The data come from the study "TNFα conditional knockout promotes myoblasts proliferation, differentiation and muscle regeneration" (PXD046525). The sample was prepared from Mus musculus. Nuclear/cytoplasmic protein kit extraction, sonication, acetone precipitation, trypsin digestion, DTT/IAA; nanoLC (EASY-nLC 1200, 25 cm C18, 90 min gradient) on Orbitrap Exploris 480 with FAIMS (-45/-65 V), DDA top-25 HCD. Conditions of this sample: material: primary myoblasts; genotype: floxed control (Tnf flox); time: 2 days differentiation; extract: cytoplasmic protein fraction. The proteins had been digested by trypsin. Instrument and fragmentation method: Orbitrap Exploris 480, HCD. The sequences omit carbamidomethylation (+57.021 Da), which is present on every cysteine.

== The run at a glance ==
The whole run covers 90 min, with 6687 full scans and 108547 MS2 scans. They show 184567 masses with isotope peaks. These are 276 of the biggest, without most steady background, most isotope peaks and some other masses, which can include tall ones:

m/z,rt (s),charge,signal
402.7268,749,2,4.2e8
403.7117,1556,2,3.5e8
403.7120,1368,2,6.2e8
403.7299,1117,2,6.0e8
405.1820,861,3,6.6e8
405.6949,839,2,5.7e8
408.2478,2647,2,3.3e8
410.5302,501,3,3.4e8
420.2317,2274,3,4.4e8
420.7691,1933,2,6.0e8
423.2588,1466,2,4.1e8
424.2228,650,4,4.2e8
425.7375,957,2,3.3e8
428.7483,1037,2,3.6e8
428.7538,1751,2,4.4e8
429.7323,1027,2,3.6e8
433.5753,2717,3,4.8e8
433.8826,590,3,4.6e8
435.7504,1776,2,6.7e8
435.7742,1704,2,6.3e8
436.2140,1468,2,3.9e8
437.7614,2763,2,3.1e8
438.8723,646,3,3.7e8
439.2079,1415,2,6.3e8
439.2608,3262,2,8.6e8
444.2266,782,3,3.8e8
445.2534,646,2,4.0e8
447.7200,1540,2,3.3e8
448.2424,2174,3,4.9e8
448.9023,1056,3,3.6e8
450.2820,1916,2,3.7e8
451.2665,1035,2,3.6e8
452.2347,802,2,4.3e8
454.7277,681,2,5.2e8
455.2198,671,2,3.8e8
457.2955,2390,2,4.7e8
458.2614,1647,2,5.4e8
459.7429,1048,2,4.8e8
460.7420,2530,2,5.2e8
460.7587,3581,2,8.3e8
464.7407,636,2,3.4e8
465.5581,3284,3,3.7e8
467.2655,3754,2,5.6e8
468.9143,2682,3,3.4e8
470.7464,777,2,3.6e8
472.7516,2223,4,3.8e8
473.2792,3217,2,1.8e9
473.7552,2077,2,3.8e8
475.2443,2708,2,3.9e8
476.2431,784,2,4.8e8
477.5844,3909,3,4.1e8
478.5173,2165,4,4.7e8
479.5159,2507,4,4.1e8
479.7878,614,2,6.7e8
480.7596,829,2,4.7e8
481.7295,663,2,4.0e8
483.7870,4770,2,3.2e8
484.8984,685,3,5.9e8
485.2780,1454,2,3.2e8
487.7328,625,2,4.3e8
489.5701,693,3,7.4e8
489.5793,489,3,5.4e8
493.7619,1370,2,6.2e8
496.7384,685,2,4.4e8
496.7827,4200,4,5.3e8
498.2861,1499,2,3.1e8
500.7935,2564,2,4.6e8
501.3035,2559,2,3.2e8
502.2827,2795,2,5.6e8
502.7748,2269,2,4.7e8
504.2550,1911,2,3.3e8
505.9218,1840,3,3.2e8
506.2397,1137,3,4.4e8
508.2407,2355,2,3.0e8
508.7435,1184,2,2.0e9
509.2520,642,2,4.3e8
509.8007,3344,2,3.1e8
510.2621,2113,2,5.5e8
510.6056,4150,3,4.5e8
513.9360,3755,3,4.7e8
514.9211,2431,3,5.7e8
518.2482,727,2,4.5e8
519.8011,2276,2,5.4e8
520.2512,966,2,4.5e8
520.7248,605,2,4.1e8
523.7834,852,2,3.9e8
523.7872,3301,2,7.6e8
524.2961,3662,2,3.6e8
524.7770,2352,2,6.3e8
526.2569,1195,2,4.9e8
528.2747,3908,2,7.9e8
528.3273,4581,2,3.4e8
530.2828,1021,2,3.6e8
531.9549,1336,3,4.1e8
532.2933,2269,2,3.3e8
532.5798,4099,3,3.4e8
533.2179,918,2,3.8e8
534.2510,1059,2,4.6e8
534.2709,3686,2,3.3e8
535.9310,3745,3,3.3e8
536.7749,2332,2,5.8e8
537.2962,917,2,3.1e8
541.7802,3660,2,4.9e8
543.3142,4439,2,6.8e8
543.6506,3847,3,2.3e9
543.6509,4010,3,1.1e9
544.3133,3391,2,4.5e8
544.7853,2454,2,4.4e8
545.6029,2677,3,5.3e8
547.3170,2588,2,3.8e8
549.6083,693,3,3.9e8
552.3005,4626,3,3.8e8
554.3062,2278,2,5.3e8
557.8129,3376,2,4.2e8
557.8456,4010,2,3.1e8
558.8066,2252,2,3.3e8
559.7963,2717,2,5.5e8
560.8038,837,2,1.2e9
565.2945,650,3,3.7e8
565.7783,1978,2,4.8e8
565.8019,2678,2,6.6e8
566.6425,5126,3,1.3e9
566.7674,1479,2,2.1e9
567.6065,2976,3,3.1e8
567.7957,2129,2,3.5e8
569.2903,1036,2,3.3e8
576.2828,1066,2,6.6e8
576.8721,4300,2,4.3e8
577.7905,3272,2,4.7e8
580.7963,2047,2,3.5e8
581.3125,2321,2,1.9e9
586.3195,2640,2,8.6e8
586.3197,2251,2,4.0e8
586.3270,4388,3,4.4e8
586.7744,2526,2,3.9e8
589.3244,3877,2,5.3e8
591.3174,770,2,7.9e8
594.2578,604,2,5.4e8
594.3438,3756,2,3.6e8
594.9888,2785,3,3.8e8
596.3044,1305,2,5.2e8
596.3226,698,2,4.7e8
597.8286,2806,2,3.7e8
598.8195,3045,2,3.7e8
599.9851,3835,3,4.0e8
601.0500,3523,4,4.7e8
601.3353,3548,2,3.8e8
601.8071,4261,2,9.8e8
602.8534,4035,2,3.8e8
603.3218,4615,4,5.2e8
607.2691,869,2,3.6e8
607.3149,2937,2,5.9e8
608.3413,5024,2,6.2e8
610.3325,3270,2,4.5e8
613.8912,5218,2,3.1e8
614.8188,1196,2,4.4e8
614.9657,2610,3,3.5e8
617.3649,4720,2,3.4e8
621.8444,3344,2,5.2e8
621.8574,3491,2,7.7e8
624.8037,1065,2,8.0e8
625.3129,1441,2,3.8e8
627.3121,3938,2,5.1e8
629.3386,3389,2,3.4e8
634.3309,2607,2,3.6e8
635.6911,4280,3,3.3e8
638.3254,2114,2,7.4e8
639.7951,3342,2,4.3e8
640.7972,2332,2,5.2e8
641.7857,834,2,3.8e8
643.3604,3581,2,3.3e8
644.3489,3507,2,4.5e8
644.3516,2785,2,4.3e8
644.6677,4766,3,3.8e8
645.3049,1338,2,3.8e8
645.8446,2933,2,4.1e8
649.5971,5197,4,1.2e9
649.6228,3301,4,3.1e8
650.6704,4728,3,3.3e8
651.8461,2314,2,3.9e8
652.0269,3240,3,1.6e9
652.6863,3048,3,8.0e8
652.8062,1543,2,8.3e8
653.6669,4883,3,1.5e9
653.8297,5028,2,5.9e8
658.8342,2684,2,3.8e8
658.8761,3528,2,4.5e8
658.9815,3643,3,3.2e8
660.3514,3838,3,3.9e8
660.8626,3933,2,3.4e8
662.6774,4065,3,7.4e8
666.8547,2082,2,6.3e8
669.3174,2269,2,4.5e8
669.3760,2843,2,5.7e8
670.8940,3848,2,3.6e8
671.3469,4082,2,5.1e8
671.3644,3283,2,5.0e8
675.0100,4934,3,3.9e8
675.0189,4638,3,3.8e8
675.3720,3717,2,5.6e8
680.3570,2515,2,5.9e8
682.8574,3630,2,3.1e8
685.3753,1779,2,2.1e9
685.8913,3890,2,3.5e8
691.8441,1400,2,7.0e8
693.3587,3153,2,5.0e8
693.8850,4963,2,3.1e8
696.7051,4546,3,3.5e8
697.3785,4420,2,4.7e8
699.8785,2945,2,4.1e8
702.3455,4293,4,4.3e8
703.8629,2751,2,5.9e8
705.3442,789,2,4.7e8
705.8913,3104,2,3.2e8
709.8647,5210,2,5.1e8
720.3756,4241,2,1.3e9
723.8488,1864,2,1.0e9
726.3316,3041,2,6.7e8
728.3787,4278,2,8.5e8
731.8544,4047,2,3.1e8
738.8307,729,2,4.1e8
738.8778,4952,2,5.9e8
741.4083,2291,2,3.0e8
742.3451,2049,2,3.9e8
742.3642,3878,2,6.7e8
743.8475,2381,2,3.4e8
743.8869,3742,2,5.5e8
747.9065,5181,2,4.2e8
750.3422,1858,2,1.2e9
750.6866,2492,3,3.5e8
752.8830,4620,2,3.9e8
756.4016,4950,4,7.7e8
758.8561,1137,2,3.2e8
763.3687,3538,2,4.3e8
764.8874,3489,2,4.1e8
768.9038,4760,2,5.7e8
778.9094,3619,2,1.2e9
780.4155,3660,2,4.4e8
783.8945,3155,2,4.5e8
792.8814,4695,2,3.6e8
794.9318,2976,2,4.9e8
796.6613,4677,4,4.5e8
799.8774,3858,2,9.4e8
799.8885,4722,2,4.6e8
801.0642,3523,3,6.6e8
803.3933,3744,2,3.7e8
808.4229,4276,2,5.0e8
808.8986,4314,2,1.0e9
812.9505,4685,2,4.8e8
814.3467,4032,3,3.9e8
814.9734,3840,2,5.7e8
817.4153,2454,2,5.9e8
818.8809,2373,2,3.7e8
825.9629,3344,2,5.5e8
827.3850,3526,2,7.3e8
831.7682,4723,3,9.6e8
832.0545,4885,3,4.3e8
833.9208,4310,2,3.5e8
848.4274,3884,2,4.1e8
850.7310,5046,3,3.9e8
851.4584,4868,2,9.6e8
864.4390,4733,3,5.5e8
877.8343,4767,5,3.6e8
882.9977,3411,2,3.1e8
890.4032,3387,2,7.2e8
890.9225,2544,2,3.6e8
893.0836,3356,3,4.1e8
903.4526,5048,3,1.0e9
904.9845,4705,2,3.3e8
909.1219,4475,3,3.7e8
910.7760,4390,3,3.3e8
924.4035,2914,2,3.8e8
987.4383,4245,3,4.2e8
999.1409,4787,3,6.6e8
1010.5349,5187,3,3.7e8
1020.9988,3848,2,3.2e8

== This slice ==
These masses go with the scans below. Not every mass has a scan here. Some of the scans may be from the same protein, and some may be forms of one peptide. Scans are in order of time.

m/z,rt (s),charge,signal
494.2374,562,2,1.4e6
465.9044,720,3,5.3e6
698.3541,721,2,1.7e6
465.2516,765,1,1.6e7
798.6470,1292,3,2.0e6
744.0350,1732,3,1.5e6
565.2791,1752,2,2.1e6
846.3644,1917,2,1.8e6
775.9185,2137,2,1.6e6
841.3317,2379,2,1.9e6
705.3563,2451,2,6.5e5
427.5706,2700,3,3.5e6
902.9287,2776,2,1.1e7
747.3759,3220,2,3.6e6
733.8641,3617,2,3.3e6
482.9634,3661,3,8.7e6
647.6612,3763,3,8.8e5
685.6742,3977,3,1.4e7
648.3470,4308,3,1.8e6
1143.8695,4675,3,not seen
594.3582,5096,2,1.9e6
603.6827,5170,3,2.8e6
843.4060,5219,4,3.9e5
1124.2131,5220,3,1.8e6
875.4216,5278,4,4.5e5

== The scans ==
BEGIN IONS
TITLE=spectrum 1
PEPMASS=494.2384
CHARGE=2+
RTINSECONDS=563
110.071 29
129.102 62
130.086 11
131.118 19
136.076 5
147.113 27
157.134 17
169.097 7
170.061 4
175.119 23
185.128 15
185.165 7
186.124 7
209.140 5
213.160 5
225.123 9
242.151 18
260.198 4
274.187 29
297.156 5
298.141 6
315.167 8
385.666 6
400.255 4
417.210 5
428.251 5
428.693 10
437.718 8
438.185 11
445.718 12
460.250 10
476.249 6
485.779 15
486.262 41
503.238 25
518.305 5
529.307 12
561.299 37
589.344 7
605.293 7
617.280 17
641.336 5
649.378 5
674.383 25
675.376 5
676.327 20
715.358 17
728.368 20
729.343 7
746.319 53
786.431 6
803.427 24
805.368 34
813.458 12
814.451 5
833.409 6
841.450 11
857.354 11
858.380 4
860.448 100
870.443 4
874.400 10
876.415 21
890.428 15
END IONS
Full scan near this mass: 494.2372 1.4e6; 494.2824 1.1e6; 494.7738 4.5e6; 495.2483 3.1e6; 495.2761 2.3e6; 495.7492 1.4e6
What each peak is:
y1 +R: 175.119
y4 +PCA: 503.238
y5 +N: 617.280
y6 +E: 746.319
y7 +Q: 874.400
b2 +LQ: 242.151
y7-NH3: 857.354
y7-H2O 2+: 428.693
b2-NH3: 225.123
Sequence: LQENPCAR
Chance of being right: 0.99
From: DENN domain containing 4A (Dennd4a, E9Q8V6)
Likely co-fragmented peptide: KGEITGEVR, 2+, precursor 494.77. Ions: b2 186.124, y2 274.187, b3 315.167, b4 428.251, y4 460.250, y5 561.299, y6 674.383, b7 715.358, y7 803.427, y8 860.448

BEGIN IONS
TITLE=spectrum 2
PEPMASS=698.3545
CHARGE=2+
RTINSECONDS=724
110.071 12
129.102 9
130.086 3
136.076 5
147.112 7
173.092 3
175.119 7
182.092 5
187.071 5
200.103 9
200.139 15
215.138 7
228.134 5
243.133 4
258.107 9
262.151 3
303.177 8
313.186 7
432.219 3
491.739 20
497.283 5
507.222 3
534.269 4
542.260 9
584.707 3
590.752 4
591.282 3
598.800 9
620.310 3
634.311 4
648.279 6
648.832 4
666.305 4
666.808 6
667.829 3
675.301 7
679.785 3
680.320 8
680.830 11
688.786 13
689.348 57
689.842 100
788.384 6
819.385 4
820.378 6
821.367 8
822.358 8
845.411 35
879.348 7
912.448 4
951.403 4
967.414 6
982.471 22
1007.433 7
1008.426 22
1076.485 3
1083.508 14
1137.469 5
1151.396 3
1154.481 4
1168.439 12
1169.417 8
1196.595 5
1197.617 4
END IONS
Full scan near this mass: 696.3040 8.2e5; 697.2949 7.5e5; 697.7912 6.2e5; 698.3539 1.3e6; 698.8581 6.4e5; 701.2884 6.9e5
What each peak is:
y1 +R: 175.119
y2 +Q: 303.177
y3 +E: 432.219
y5 +NE: 675.301
y6 +L: 788.384
y7 +G: 845.411
y8 +H: 982.471
y8 2+: 491.739
y9 +T: 1083.508
y9 2+: 542.260
y10 +L: 1196.595
y10 2+: 598.800
y11 2+ +A: 634.311
b2 +QA: 200.103
b3 +L: 313.186
b2-H2O: 182.092
b5-NH3: 534.269
b6-NH3: 591.282
b10-NH3: 1076.485
parent-H2O 2+: 689.348
parent-NH3 2+: 689.842
internal LN-CO: 200.139
internal LT: 215.138
internal LN: 228.134
internal EQ: 258.107
Imm-H: 110.071
Sequence: QALTHGLNEEQR
Chance of being right: 0.99
From: Importin-7 (Ipo7, Q9EPL8)

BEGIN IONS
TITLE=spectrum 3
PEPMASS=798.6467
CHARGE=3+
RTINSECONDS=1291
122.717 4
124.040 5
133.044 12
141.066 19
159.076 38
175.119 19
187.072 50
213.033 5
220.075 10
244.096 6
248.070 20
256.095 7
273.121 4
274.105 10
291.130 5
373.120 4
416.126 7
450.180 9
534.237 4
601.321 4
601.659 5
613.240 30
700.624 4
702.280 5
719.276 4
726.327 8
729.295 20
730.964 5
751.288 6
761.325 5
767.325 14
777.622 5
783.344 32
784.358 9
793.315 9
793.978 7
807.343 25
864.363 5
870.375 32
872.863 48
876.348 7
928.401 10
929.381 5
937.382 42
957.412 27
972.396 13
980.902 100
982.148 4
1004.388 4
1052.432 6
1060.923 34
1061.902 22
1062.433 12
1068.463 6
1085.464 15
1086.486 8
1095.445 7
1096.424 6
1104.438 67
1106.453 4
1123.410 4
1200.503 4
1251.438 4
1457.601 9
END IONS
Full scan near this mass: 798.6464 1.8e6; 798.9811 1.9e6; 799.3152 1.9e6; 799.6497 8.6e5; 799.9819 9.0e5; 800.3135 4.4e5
What each peak is:
y1 +R: 175.119
y3 +CD: 450.180
y4 +Y: 613.240
y5 +L: 726.327
y6 +G: 783.344
y7 +S: 870.375
y8 +S: 957.412
y9 +Q: 1085.464
y10 +D: 1200.503
y12 +PC: 1457.601
y12 2+: 729.295
y13 2+ +R: 807.343
y14 2+ +M: 872.863
y15 2+ +E: 937.382
y16 2+ +S: 980.902
y17 2+ +C: 1060.923
y18 2+ +S: 1104.438
b2 +GE: 187.072
b3 +S: 274.105
b12 2+: 719.276
y2-NH3: 273.121
y9-H2O 2+: 534.237
y14-NH3 2+: 864.363
y16-NH3 2+: 972.396
y18-H2O 2+: 1095.445
b3-H2O: 256.095
b4-H2O: 416.126
a2: 159.076
internal SC-CO: 220.075
internal DQ: 244.096
internal SC: 248.070
internal PCD: 373.120
Imm-C(cam): 133.044
Sequence: GESCSEMRPCDQSSGLYCDR
Chance of being right: 0.99
From: CCN family member 3 (Ccn3, Q64299)

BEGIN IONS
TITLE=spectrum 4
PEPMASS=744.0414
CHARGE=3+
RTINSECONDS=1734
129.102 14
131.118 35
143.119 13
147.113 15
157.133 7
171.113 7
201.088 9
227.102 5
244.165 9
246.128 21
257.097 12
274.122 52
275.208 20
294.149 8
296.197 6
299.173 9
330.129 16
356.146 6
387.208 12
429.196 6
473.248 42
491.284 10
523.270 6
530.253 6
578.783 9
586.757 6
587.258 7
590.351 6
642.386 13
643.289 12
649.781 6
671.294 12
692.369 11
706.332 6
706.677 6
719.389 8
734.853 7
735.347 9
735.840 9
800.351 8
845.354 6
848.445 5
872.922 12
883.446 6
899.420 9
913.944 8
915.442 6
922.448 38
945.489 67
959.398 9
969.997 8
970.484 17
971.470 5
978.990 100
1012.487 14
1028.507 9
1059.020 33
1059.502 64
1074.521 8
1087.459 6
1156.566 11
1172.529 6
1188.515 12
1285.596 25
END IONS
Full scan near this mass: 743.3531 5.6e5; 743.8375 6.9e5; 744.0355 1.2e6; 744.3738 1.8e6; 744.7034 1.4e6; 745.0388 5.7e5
What each peak is:
y1 +K: 147.113
y2 +K: 275.208
y4 +TD: 491.284
y5 +V: 590.351
y6 +E: 719.389
y7 +E: 848.445
y8 +P: 945.489
y8 2+: 473.248
y9 +E: 1074.521
y14 2+: 872.922
y15 2+ +V: 922.448
y16 2+ +I: 978.990
y17 2+ +C: 1059.020
b2 +LC: 274.122
b3 +I: 387.208
b5 +VR: 642.386
b8 +PCE: 1028.507
b9 +Q: 1156.566
b9 2+: 578.783
b10 +E: 1285.596
y1-H2O: 129.102
y15-NH3 2+: 913.944
y16-H2O 2+: 969.997
y16-NH3 2+: 970.484
a2: 246.128
internal EP: 227.102
internal EPE: 356.146
internal PEEVTD: 671.294
Sequence: LCIVRPCEQEPEEVTDKK
Chance of being right: 0.90
From: CCN family member 3 (Ccn3, Q64299)

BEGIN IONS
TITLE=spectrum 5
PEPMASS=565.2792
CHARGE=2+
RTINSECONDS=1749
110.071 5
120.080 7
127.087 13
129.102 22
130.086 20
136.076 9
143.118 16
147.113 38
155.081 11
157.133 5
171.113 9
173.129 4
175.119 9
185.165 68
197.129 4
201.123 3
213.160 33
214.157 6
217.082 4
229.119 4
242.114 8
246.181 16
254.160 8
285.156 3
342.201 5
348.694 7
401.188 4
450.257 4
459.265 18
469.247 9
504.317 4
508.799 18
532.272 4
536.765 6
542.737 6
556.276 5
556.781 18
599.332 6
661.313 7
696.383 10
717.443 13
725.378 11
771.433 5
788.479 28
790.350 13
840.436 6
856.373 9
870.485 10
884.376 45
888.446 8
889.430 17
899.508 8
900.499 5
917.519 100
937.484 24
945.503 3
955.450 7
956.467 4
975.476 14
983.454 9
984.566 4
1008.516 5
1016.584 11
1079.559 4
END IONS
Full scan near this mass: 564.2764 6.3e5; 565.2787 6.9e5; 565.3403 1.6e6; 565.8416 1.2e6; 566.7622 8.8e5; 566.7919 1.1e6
What each peak is:
y1 +K: 147.113
y7: 661.313
y9 +NL: 888.446
y10 +S: 975.476
b2 +PG: 155.081
b3 +S: 242.114
b5 +NL: 469.247
b11: 983.454
y1-H2O: 129.102
y1-NH3: 130.086
a2: 127.087
a11: 955.450
parent-H2O 2+: 556.276
Sequence: PGSNLGGGDDLK
Chance of being right: 0.40
Lower-ranked matches: something else [0.60]
From: Core-binding factor subunit beta (Cbfb, Q08024), if the peptide is right

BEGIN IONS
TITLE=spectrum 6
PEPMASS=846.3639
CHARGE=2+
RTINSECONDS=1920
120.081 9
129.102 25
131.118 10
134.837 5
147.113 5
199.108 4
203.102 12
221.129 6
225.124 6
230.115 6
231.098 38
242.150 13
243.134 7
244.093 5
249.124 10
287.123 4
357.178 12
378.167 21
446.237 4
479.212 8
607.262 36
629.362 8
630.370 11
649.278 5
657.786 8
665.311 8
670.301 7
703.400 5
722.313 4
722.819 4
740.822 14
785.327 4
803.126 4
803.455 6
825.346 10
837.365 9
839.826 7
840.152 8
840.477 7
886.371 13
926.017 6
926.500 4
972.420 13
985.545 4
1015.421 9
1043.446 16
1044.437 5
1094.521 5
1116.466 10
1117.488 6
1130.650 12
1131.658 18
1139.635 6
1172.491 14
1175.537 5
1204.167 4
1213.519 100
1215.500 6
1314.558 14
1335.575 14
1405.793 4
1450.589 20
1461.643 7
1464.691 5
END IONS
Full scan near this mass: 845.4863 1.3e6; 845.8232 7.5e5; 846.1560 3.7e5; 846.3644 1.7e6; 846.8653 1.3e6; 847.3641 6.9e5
What each peak is:
y1 +K: 147.113
y7: 665.311
y8 +C: 825.346
y9 +F: 972.420
y10 +A: 1043.446
y11 +E: 1172.491
y12 +Y: 1335.575
y13 +D: 1450.589
b2 +LQ: 242.150
b3 +D: 357.178
b5 +YE: 649.278
y1-H2O: 129.102
b2-NH3: 225.124
parent-H2O 2+: 837.365
Imm-F: 120.081
Sequence: LQDYEAFCGSSATDK
Chance of being right: 0.99
From: Adenylyltransferase and sulfurtransferase MOCS3 (Mocs3, A2BDX3)

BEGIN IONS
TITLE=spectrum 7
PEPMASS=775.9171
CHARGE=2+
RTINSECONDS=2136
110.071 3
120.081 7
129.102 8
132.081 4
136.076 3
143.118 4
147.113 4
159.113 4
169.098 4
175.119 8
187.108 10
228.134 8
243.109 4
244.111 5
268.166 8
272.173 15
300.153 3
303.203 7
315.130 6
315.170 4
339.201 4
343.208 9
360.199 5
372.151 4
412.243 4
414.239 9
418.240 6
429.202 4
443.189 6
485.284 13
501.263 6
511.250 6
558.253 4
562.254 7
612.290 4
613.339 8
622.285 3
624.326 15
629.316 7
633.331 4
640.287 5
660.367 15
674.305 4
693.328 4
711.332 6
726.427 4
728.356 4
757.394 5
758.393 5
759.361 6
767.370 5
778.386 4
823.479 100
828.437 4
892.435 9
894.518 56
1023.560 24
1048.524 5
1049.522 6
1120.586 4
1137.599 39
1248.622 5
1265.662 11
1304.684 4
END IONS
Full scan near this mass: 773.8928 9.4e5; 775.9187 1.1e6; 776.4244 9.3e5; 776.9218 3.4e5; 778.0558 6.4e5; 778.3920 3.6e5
What each peak is:
y1 +R: 175.119
y2 +P: 272.173
y3 +A: 343.208
y5 +AA: 485.284
y6 +Q: 613.339
y7 +L: 726.427
y8 +P: 823.479
y8 2+: 412.243
y9 +A: 894.518
y10 +E: 1023.560
y12 +QN: 1265.662
y12 2+: 633.331
b2 +VS: 187.108
b4 +VQ: 414.239
b7 +NEA: 728.356
b11: 1137.599
y11-NH3: 1120.586
y12-NH3: 1248.622
y12-H2O 2+: 624.326
b2-H2O: 169.098
b3-H2O: 268.166
b5-NH3: 511.250
b6-NH3: 640.287
b7-NH3: 711.332
b10-NH3: 1049.522
a2: 159.113
internal VQ: 228.134
internal QN: 243.109
internal NEA: 315.130
internal PLQ: 339.201
internal QNE: 372.151
internal QNEA: 443.189
Sequence: VSVQNEAPLQAAAPR
Chance of being right: 0.99
From: Cadherin-15 (Cdh15, P33146)

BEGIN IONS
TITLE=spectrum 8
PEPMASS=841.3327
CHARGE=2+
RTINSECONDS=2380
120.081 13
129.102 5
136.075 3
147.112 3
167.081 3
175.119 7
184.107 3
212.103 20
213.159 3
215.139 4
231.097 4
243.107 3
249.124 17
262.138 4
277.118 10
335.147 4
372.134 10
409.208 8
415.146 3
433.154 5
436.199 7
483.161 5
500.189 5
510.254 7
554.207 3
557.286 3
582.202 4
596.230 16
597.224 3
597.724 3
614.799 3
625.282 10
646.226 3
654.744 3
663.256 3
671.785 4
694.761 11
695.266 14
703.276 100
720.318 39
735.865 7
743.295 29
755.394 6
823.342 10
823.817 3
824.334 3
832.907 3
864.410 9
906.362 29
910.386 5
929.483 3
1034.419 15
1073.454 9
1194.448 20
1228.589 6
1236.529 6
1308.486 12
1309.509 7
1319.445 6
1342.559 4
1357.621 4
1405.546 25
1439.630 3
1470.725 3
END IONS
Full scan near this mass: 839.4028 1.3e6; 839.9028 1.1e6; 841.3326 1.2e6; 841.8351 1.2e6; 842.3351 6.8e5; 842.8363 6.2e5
What each peak is:
y1 +R: 175.119
y2 +C: 335.147
y3 +T: 436.199
y4 +C: 596.230
y5 +F: 743.295
y6 +Y: 906.362
y7 +Q: 1034.419
y8 +C: 1194.448
y8 2+: 597.724
y9 +N: 1308.486
y9 2+: 654.744
y10 +P: 1405.546
y10 2+: 703.276
b2 +FE: 277.118
y10-NH3 2+: 694.761
a2: 249.124
internal PN-CO: 184.107
internal PN: 212.103
internal PNC: 372.134
internal PNCQ: 500.189
internal PNCQY: 663.256
Imm-F: 120.081
Imm-Y: 136.075
y10-NH3 2+ 13C: 695.266
Sequence: FEPNCQYFCTCR
Chance of being right: 0.99
From: CCN family member 3 (Ccn3, Q64299)

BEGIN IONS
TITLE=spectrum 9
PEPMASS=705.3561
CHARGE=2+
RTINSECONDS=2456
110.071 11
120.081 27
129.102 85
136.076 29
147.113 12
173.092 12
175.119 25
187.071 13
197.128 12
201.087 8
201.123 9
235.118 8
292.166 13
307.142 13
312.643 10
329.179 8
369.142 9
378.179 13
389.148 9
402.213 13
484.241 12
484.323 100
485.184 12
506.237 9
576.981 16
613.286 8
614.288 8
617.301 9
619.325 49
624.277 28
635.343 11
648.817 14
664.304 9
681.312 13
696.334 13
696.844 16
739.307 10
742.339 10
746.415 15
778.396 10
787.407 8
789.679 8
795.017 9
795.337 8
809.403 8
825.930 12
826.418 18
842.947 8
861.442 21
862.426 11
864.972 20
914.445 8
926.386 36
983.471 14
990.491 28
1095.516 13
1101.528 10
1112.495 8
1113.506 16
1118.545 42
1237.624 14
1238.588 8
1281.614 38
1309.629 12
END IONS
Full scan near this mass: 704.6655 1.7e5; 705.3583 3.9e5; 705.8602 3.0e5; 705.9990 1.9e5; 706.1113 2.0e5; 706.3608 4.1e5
What each peak is:
y1 +R: 175.119
y4 +PLV: 484.323
y6 +FD: 746.415
y7 +D: 861.442
y8 +E: 990.491
y9 +Q: 1118.545
y10 +Y: 1281.614
b2 +KY: 292.166
b5 +QED: 664.304
b7 +FD: 926.386
y9-NH3: 1101.528
b3-H2O: 402.213
parent-NH3 2+: 696.844
Imm-F: 120.081
Imm-Y: 136.076
Sequence: KYQEDFDPLVR
Chance of being right: 0.99
From: Queuine tRNA-ribosyltransferase accessory subunit 2 (Qtrt2, B8ZXI1)

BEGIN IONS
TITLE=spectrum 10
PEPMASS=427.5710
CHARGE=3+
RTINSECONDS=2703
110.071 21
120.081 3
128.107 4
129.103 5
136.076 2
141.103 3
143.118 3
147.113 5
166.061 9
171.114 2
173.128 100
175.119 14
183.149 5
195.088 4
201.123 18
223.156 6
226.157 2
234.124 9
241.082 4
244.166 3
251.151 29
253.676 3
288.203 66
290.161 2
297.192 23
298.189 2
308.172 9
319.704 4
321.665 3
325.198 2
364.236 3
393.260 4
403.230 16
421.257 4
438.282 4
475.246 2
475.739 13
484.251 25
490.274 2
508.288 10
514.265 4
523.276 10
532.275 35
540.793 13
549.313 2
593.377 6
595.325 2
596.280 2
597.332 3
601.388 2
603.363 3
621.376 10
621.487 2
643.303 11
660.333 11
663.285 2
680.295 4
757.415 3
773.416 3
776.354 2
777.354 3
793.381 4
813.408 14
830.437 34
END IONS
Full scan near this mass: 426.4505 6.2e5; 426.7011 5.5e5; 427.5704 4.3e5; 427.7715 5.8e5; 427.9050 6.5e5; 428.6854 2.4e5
What each peak is:
y1 +R: 175.119
y2 +L: 288.203
y3 +D: 403.230
y4 +E: 532.275
y5 +Q: 660.333
y6 +L: 773.416
y7 +G: 830.437
y8 2+ +H: 484.251
y9 2+ +L: 540.793
y10 2+ +L: 597.332
b2 +SL: 201.123
b5 +LHG: 508.288
b6 +L: 621.376
y4-H2O: 514.265
y5-NH3: 643.303
y5-H2O 2+: 321.665
y7-NH3: 813.408
y8-H2O 2+: 475.246
y8-NH3 2+: 475.739
b5-H2O: 490.274
b6-H2O: 603.363
a2: 173.128
a6: 593.377
internal GL-CO: 143.118
internal GL: 171.114
internal HG: 195.088
internal LH-CO: 223.156
internal LH: 251.151
internal LHG: 308.172
internal LLH: 364.236
internal LLHG: 421.257
Imm-H: 110.071
Sequence: SLLHGLQEDLR
Chance of being right: 0.99
From: Cadherin-15 (Cdh15, P33146)

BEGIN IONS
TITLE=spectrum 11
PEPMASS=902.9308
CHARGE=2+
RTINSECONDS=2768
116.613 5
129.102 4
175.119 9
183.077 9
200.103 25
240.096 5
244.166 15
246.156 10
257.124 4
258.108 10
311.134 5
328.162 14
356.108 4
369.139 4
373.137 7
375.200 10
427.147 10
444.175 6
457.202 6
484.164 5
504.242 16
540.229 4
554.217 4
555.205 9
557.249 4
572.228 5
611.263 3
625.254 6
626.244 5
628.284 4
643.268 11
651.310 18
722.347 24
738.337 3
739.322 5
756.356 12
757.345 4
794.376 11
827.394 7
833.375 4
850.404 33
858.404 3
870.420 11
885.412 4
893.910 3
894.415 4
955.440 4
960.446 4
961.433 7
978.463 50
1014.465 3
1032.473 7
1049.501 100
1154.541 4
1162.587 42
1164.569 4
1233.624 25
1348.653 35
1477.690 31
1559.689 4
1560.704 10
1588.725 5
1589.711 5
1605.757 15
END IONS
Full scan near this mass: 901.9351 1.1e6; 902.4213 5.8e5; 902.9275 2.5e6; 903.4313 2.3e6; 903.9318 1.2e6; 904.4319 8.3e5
What each peak is:
y1 +R: 175.119
y2 +A: 246.156
y3 +E: 375.200
y4 +E: 504.242
y5 +F: 651.310
y6 +A: 722.347
y7 +Q: 850.404
y8 +Q: 978.463
y9 +A: 1049.501
y10 +L: 1162.587
y11 +A: 1233.624
y12 +D: 1348.653
y13 +E: 1477.690
y14 +Q: 1605.757
b2 +AQ: 200.103
b3 +Q: 328.162
b4 +E: 457.202
b5 +D: 572.228
b6 +A: 643.268
b7 +L: 756.356
b8 +A: 827.394
b9 +Q: 955.440
b11 +QA: 1154.541
b14 +FEE: 1559.689
y7-NH3: 833.375
y8-H2O: 960.446
y8-NH3: 961.433
y9-NH3: 1032.473
y14-NH3: 1588.725
y14-H2O 2+: 794.376
y15-H2O 2+: 858.404
b2-NH3: 183.077
b3-NH3: 311.134
b5-H2O: 554.217
b5-NH3: 555.205
b6-H2O: 625.254
b6-NH3: 626.244
b7-H2O: 738.337
b7-NH3: 739.322
parent-H2O 2+: 893.910
parent-NH3 2+: 894.415
internal QE-H2O: 240.096
internal QQ: 257.124
internal QE: 258.108
internal QED: 373.137
internal QEDA: 444.175
Sequence: AQQEDALAQQAFEEAR
Chance of being right: 0.99
From: Core-binding factor subunit beta (Cbfb, Q08024)

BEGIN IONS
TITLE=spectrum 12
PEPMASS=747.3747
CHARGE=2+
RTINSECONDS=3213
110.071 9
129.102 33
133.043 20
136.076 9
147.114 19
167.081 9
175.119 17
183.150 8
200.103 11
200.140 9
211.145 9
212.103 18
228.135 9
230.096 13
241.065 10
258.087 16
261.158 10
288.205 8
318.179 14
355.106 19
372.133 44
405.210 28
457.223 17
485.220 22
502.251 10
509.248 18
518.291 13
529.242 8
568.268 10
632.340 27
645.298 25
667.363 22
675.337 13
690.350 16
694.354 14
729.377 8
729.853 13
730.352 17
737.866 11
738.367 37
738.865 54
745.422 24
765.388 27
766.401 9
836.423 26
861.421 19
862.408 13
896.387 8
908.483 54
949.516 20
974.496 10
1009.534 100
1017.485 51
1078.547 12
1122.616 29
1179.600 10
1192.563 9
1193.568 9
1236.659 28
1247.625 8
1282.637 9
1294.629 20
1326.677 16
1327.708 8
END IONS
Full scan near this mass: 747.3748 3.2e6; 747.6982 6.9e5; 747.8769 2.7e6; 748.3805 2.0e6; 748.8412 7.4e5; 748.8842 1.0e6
What each peak is:
y1 +K: 147.114
y2 +N: 261.158
y3 +G: 318.179
y4 +S: 405.210
y5 +L: 518.291
y6 +N: 632.340
y7 +L: 745.422
y8 +Y: 908.483
y9 +T: 1009.534
y10 +L: 1122.616
y11 +N: 1236.659
y12 2+ +P: 667.363
b2 +CP: 258.087
b3 +N: 372.133
b4 +L: 485.220
b7 +TYL: 862.408
y1-H2O: 129.102
b3-NH3: 355.106
a1: 133.043
a2: 230.096
a4: 457.223
parent-H2O 2+: 738.367
parent-NH3 2+: 738.865
internal NL-CO: 200.140
internal PN: 212.103
internal NL: 228.135
Imm-Y: 136.076
Sequence: CPNLTYLNLSGNK
Chance of being right: 0.99
From: Acidic leucine-rich nuclear phosphoprotein 32 family member E (Anp32e, P97822)

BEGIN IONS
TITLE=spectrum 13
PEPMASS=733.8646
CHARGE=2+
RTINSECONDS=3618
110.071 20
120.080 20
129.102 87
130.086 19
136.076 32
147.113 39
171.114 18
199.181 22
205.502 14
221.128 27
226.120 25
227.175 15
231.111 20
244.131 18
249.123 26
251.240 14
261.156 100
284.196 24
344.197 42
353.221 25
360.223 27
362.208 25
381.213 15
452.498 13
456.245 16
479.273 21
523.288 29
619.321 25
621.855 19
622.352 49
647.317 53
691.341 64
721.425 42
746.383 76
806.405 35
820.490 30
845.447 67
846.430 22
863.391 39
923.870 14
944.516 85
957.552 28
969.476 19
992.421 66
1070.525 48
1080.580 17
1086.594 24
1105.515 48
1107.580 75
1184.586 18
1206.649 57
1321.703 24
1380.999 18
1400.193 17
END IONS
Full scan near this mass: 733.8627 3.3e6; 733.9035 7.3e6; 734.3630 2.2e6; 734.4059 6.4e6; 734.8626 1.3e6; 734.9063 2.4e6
What each peak is:
y1 +K: 147.113
y6: 691.341
y8 +GD: 863.391
y9 +E: 992.421
y10 +L: 1105.515
b2 +FT: 249.123
b3 +I: 362.208
y1-H2O: 129.102
y1-NH3: 130.086
b2-H2O: 231.111
b3-H2O: 344.197
a2: 221.128
Imm-F: 120.080
Sequence: FTILEGDPDGQFK
Chance of being right: 0.99
From: Cadherin-15 (Cdh15, P33146)

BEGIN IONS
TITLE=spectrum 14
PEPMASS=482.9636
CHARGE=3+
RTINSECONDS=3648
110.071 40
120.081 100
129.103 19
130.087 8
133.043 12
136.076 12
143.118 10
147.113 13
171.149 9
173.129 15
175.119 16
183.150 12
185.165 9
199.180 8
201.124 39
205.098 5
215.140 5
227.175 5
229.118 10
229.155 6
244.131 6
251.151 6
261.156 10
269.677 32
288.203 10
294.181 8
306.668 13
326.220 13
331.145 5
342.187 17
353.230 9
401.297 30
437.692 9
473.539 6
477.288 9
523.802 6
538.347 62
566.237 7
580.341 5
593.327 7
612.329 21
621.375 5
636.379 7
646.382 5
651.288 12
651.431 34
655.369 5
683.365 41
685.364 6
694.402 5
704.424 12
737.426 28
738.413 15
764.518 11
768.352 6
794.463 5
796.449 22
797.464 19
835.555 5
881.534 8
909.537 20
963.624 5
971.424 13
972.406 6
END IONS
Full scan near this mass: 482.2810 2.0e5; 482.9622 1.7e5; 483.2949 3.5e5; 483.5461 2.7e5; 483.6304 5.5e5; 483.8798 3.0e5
What each peak is:
y1 +R: 175.119
y2 +I: 288.203
y4 +HI: 538.347
y4 2+: 269.677
y5 +L: 651.431
y5 2+: 326.220
y6 +L: 764.518
y7 +A: 835.555
y8 +Q: 963.624
b3 +RPV: 353.230
b5 +MQ: 612.329
b5 2+: 306.668
b6 +A: 683.365
b6 2+: 342.187
b7 +L: 796.449
b8 +L: 909.537
b9 2+ +H: 523.802
b10 2+ +I: 580.341
a6: 655.369
parent-NH3 3+: 477.288
internal LL-CO: 199.180
internal LL: 227.175
internal LH: 251.151
internal MQA: 331.145
Imm-H: 110.071
Sequence: RPVMQALLHIIR
Chance of being right: 0.99
From: Importin-7 (Ipo7, Q9EPL8)

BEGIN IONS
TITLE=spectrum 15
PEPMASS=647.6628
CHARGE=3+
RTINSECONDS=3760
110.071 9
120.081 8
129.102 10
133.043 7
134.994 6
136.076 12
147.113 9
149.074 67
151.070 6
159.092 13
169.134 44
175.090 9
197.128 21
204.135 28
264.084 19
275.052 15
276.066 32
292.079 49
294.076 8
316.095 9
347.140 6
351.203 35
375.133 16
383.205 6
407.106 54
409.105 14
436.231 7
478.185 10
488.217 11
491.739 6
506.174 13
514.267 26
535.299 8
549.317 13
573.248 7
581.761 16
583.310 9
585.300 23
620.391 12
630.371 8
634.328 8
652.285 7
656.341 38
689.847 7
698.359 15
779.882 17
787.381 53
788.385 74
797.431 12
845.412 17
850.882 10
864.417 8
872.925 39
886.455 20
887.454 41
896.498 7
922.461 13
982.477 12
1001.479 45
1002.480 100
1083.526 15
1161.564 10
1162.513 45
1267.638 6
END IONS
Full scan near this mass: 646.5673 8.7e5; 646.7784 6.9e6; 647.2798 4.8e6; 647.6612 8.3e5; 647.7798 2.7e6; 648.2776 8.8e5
Relative to scan 2, this peptide measures about 545.27 Da heavier. Recurring here: scan 2's y6, y7, y8, y8 2+ and y9.
What each peak is:
y6: 788.385
y7 +G: 845.412
y8 +H: 982.477
y8 2+: 491.739
y9 +T: 1083.526
y11 +AL: 1267.638
y11 2+: 634.328
y12 2+ +Q: 698.359
y13 2+ +Y: 779.882
y14 2+ +W: 872.925
y15 2+ +V: 922.461
b2 +PV: 197.128
b3 +W: 383.205
y12-NH3 2+: 689.847
y14-NH3 2+: 864.417
a2: 169.134
Imm-H: 110.071
Imm-Y: 136.076
Imm-W: 159.092
Sequence: PVWYQALTHGLNEEQR
Chance of being right: 0.99
From: Importin-7 (Ipo7, Q9EPL8)

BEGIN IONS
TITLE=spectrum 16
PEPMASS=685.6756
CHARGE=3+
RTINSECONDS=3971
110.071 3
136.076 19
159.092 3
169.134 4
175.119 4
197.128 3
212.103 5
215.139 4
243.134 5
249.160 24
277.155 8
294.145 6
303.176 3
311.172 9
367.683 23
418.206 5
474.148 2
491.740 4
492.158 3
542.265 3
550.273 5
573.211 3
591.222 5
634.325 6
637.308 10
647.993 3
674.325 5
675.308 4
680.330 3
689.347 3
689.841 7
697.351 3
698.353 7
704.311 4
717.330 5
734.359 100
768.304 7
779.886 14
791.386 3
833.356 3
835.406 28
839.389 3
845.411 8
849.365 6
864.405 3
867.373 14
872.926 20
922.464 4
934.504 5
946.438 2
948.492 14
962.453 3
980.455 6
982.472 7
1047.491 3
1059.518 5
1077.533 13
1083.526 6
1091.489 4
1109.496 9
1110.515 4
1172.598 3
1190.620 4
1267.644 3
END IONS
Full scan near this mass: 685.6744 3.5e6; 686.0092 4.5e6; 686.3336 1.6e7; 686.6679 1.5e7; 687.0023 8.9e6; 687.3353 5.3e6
Compared with scan 15, this peptide measures about 114.04 Da heavier. Recurring here: scan 15's y7, y8, y8 2+, y9, y12 2+, y13 2+, y14 2+ and y15 2+. Moved by the same mass: scan 15's b2 to 311.172 (b3 here).
What each peak is:
y1 +R: 175.119
y2 +Q: 303.176
y5 +NEE: 675.308
y7 +GL: 845.411
y8 +H: 982.472
y8 2+: 491.740
y9 +T: 1083.526
y9 2+: 542.265
y12 2+ +QAL: 698.353
y13 2+ +Y: 779.886
y14 2+ +W: 872.926
y15 2+ +V: 922.464
b2 +NP: 212.103
b3 +V: 311.172
b11: 1267.644
b11 2+: 634.325
y12-H2O 2+: 689.347
y12-NH3 2+: 689.841
y14-NH3 2+: 864.405
b3-NH3: 294.145
Imm-H: 110.071
Imm-Y: 136.076
Imm-W: 159.092
Sequence: NPVWYQALTHGLNEEQR
Chance of being right: 0.99
From: Importin-7 (Ipo7, Q9EPL8)

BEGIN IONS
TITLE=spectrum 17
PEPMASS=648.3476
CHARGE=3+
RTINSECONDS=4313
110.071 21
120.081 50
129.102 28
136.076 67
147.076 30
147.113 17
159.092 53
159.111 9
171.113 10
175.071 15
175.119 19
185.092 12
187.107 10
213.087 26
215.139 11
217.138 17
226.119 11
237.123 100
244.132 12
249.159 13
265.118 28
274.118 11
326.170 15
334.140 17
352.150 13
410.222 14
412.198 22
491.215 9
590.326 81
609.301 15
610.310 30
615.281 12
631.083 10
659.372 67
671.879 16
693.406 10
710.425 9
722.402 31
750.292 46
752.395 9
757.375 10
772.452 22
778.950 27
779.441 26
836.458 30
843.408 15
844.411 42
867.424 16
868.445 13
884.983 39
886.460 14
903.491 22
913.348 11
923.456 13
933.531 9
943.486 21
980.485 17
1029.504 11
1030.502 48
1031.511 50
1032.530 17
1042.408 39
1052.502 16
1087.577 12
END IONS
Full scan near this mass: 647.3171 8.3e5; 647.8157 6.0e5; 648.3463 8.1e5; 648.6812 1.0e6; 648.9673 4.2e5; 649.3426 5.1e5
What each peak is:
y1 +R: 175.119
y11 2+: 671.879
y12 2+ +T: 722.402
y13 2+ +L: 778.950
y14 2+ +D: 836.458
y15 2+ +P: 884.983
y15 3+: 590.326
b2 +SS: 175.071
b8: 757.375
y6-H2O 2+: 410.222
a2: 147.076
a3: 244.132
internal PDL: 326.170
Imm-H: 110.071
Imm-Y: 136.076
Sequence: SSPDLTGVVHIYEELKR
Chance of being right: 0.99
From: TOM1-like protein 2 (Tom1l2, Q5SRX1)

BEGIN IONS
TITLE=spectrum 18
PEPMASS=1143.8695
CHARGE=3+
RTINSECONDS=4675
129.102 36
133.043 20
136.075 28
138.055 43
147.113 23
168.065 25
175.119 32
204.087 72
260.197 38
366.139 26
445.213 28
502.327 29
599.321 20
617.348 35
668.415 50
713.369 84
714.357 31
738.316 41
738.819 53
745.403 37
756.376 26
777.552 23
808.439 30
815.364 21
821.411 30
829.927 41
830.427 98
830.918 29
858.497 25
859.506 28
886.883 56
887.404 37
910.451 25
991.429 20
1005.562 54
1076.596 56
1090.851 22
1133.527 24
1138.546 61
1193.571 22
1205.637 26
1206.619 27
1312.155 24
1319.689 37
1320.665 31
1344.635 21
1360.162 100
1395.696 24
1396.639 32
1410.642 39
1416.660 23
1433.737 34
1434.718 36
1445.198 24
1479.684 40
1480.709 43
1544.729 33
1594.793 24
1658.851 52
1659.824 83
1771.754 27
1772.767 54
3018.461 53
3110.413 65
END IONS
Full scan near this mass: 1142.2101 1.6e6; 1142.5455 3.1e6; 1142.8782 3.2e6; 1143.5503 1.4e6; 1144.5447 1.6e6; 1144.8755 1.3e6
What each peak is:
y1 +K: 147.113
y2 +L: 260.197
y4 +LE: 502.327
y5 +D: 617.348
y6 +Q: 745.403
y7 +L: 858.497
y8 +F: 1005.562
y9 +A: 1076.596
y10 +E: 1205.637
y11 +N: 1319.689
y12 +N: 1433.737
y14 +PQ: 1658.851
y14 2+: 829.927
b6: 668.415
b12: 1410.642
b15 +SNC: 1771.754
y1-H2O: 129.102
y13-NH3: 1544.729
y14-NH3 2+: 821.411
b13-H2O: 1479.684
Imm-C(cam): 133.043
Imm-Y: 136.075
b15 13C: 1772.767
Sequence: KPVMVIGTCTCYSNCPQNNEAFLQDLELK
Chance of being right: 0.99
From: CCN family member 3 (Ccn3, Q64299)

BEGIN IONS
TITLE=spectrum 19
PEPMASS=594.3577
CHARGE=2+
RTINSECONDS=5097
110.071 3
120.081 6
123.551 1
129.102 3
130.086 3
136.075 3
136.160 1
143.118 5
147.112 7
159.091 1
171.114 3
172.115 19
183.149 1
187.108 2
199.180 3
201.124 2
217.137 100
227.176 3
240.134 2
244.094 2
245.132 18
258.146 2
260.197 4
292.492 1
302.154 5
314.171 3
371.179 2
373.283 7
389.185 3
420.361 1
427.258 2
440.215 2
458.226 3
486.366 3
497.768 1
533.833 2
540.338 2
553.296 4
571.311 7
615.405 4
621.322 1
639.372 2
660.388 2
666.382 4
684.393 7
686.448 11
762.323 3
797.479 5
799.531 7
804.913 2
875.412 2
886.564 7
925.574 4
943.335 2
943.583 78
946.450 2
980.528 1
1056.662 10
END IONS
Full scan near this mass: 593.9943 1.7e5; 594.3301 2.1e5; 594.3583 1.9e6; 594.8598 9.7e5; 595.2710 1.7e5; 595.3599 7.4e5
What each peak is:
y1 +K: 147.112
y2 +L: 260.197
y3 +L: 373.283
y4 +I: 486.366
y5 +E: 615.405
y6 +A: 686.448
y7 +L: 799.531
y8 +S: 886.564
y9 +G: 943.583
y10 +I: 1056.662
b2 +MI: 245.132
b3 +G: 302.154
b4 +S: 389.185
y1-H2O: 129.102
y1-NH3: 130.086
y9-H2O: 925.574
b4-H2O: 371.179
a2: 217.137
internal IG-CO: 143.118
internal IG: 171.114
internal IL-CO: 199.180
internal SL: 201.124
internal IL: 227.176
internal IGS-H2O: 240.134
internal IGS: 258.146
internal LAE: 314.171
internal LAEI: 427.258
Sequence: MIGSLAEILLK
Chance of being right: 0.99
From: Importin-7 (Ipo7, Q9EPL8)

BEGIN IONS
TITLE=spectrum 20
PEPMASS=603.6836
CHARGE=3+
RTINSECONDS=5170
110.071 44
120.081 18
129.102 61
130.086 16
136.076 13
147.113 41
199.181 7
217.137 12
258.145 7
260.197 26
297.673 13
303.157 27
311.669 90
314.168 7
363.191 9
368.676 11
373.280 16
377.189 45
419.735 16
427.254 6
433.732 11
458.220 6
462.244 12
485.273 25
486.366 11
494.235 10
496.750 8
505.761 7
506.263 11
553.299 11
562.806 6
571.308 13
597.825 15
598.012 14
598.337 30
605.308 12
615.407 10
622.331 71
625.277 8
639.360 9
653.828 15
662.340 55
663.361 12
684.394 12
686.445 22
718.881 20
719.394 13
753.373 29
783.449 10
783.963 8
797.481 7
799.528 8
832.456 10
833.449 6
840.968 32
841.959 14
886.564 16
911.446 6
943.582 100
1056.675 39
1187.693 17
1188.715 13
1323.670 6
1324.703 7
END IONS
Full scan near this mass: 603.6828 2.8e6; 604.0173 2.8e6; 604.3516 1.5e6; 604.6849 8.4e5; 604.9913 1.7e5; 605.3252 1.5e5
Against scan 19, this peptide measures about 621.33 Da heavier. Recurring here: that scan's y3, y4, y5, y6, y7, y8, y9 and y10.
What each peak is:
y1 +K: 147.113
y2 +L: 260.197
y3 +L: 373.280
y4 +I: 486.366
y5 +E: 615.407
y6 +A: 686.445
y7 +L: 799.528
y8 +S: 886.564
y9 +G: 943.582
y10 +I: 1056.675
y11 +M: 1187.693
y15 2+: 783.449
y16 2+ +D: 840.968
b5: 485.273
b6 +H: 622.331
b6 2+: 311.669
b7 +M: 753.373
b7 2+: 377.189
b8 2+ +I: 433.732
b9 2+ +G: 462.244
b10 2+ +S: 505.761
b12 2+ +LA: 597.825
b13 +E: 1323.670
b13 2+: 662.340
b14 2+ +I: 718.881
y1-H2O: 129.102
y1-NH3: 130.086
y16-NH3 2+: 832.456
b6-NH3: 605.308
b6-NH3 2+: 303.157
b7-NH3 2+: 368.676
b10-H2O 2+: 496.750
b11-H2O 2+: 553.299
b13-NH3 2+: 653.828
parent-NH3 3+: 598.012
internal IGS: 258.145
internal LAE: 314.168
internal LAEI: 427.254
Imm-H: 110.071
Sequence: KDGALHMIGSLAEILLK
Chance of being right: 0.99
From: Importin-7 (Ipo7, Q9EPL8)

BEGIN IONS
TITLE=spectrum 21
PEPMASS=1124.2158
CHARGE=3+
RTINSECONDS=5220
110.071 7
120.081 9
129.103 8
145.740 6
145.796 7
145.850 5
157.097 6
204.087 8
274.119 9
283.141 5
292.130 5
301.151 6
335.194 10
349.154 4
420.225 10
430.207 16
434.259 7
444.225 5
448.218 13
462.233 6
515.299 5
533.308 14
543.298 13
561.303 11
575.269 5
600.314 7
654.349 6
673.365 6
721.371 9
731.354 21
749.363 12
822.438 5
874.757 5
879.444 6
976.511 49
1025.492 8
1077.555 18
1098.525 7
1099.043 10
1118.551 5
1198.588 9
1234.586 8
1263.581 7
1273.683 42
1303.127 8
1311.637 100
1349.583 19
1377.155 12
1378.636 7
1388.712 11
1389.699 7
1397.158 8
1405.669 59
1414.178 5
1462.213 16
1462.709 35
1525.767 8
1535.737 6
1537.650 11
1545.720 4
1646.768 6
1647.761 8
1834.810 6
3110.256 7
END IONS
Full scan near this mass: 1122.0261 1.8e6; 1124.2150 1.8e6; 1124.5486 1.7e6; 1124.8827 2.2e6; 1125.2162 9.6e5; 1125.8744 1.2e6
What each peak is:
y3 +TSK: 335.194
y4 +V: 434.259
y6 +GY: 654.349
y8 +PA: 822.438
y9 +G: 879.444
y10 +P: 976.511
y11 +T: 1077.555
y13 +PV: 1273.683
y14 +D: 1388.712
y15 +H: 1525.767
y20 2+: 1098.525
y22 2+ +SL: 1198.588
y24 2+ +PE: 1311.637
y25 2+ +M: 1377.155
y26 2+ +G: 1405.669
y27 2+ +I: 1462.213
y28 2+ +F: 1535.737
b2 +GV: 157.097
b4 +GS: 301.151
b5 +F: 448.218
b6 +I: 561.303
b8 +GM: 749.363
y24-NH3 2+: 1303.127
y26-NH3 2+: 1397.158
b4-H2O: 283.141
b5-H2O: 430.207
b6-H2O: 543.298
b7-H2O: 600.314
b8-H2O: 731.354
b27-H2O 2+: 1378.636
a2: 129.103
a5: 420.225
a6: 533.308
a8: 721.371
parent-NH3 3+: 1118.551
internal GSF-H2O: 274.119
internal GSF: 292.130
Imm-H: 110.071
Imm-F: 120.081
y27 2+ 13C: 1462.709
Sequence: GVGSFIGMPESLFYCSLHDPVTPGPAGYVTSK
Chance of being right: 0.99
From: Queuine tRNA-ribosyltransferase accessory subunit 2 (Qtrt2, B8ZXI1)

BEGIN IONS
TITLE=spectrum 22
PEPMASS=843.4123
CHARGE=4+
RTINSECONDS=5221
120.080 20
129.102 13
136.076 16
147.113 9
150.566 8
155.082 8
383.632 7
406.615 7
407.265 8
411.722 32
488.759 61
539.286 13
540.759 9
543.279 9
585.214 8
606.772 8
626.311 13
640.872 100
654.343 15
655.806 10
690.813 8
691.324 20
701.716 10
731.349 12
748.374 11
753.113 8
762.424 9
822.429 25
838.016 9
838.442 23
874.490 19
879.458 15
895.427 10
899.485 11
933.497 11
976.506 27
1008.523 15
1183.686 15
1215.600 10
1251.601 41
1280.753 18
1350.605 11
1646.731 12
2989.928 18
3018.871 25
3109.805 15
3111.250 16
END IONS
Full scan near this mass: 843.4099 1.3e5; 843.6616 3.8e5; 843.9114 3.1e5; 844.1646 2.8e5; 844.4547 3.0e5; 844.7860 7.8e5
Same neutral mass as scan 21, at another charge and at about the same time. Recurring here: that scan's y6, y8, y9 and y10.
What each peak is:
y1 +K: 147.113
y6: 654.343
y8 +PA: 822.429
y8 2+: 411.722
y9 +G: 879.458
y10 +P: 976.506
y10 2+: 488.759
y11 2+ +T: 539.286
b8-H2O: 731.349
a2: 129.102
Imm-F: 120.080
Imm-Y: 136.076
Sequence: GVGSFIGMPESLFYCSLHDPVTPGPAGYVTSK
Chance of being right: 0.60
Lower-ranked matches: something else [0.40]
From: Queuine tRNA-ribosyltransferase accessory subunit 2 (Qtrt2, B8ZXI1), if the peptide is right

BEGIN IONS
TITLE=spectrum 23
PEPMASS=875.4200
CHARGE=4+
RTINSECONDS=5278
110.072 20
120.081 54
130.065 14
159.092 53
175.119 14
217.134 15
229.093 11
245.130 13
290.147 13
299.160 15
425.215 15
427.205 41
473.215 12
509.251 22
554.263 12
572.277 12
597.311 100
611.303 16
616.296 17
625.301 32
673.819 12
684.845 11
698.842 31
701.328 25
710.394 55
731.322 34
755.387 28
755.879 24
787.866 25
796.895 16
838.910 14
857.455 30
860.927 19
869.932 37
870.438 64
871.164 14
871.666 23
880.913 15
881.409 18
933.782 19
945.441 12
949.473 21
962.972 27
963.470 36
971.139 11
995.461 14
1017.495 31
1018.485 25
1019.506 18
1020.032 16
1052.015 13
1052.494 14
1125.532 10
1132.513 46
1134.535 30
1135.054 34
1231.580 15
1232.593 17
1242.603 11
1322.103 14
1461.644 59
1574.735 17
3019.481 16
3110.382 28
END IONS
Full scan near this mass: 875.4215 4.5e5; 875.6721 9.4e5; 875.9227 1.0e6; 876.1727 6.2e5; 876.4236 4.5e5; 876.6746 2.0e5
What each peak is:
y1 +R: 175.119
y2 +D: 290.147
y3 +H: 427.205
y5 +GL: 597.311
y5 2+: 299.160
y6 +L: 710.394
y7 +F: 857.455
y8 +C: 1017.495
y8 2+: 509.251
y9 +D: 1132.513
y10 +V: 1231.580
y10 2+: 616.296
y11 2+ +D: 673.819
y12 +N(+0.98): 1461.644
y12 2+: 731.322
y13 +L: 1574.735
y13 2+: 787.866
y14 2+ +W: 880.913
y16 2+ +TQ: 995.461
y17 2+ +I: 1052.015
y18 2+ +F: 1125.532
b2 +FP: 245.130
b4 +NN: 473.215
b5 +V: 572.277
b6 +E: 701.328
b11 2+: 625.301
b12 2+ +F: 698.842
b13 2+ +I: 755.387
b15 2+ +TQ: 869.932
b16 2+ +W: 962.972
b17 2+ +L: 1019.506
b19 2+ +N(+0.98)D: 1134.535
b5-H2O: 554.263
b11-NH3: 1232.593
b14-H2O 2+: 796.895
b15-H2O 2+: 860.927
a2: 217.134
parent-NH3 4+: 871.164
internal NN: 229.093
internal PNNV: 425.215
Imm-H: 110.072
Imm-F: 120.081
Imm-W: 159.092
b15 2+ 13C: 870.438
y14 2+ 13C: 881.409
b16 2+ 13C: 963.470
Sequence: FPNNVEPVTNHFITQWLN(+0.98)DVDCFLGLHDR
Chance of being right: 0.98
From: Importin-7 (Ipo7, Q9EPL8)

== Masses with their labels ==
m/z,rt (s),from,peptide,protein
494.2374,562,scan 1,LQENPCAR,Dennd4a
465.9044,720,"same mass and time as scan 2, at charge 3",QALTHGLNEEQR,Ipo7
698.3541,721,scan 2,QALTHGLNEEQR,Ipo7
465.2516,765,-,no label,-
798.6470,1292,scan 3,GESCSEMRPCDQSSGLYCDR,Ccn3
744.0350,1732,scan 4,LCIVRPCEQEPEEVTDKK,Ccn3
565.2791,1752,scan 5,PGSNLGGGDDLK (only a guess),"Cbfb, if the peptide is right"
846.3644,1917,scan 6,LQDYEAFCGSSATDK,Mocs3
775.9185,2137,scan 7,VSVQNEAPLQAAAPR,Cdh15
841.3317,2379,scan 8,FEPNCQYFCTCR,Ccn3
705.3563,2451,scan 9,KYQEDFDPLVR,Qtrt2
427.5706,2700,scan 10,SLLHGLQEDLR,Cdh15
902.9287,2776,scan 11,AQQEDALAQQAFEEAR,Cbfb
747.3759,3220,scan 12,CPNLTYLNLSGNK,Anp32e
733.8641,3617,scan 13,FTILEGDPDGQFK,Cdh15
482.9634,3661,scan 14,RPVMQALLHIIR,Ipo7
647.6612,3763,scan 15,PVWYQALTHGLNEEQR,Ipo7
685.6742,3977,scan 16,NPVWYQALTHGLNEEQR,Ipo7
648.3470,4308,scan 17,SSPDLTGVVHIYEELKR,Tom1l2
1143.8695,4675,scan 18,KPVMVIGTCTCYSNCPQNNEAFLQDLELK,Ccn3
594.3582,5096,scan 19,MIGSLAEILLK,Ipo7
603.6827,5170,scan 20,KDGALHMIGSLAEILLK,Ipo7
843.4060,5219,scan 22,GVGSFIGMPESLFYCSLHDPVTPGPAGYVTSK (uncertain),"Qtrt2, if the peptide is right"
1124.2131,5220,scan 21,GVGSFIGMPESLFYCSLHDPVTPGPAGYVTSK,Qtrt2
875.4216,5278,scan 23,FPNNVEPVTNHFITQWLN(+0.98)DVDCFLGLHDR,Ipo7

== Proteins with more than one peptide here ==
- Scans 2, 14, 15, 16, 19, 20 and 23: 7 peptides of Importin-7 (Ipo7, Q9EPL8). These scans cover residues 429-445, 540-551, 806-834 and 973-989 of its 1038 residues.
- Scans 3, 4, 8 and 18: 4 peptides of CCN family member 3 (Ccn3, Q64299). These scans cover residues 66-85, 117-128, 240-257 and 320-348 of its 354 residues.
- Scans 7, 10 and 13: 3 peptides of Cadherin-15 (Cdh15, P33146). These scans cover residues 297-309, 339-353 and 637-647 of its 784 residues.
- Scans 9 and 21: 2 peptides of Queuine tRNA-ribosyltransferase accessory subunit 2 (Qtrt2, B8ZXI1). These scans cover residues 80-111 and 339-349 of its 415 residues. Scan 22 may belong here too.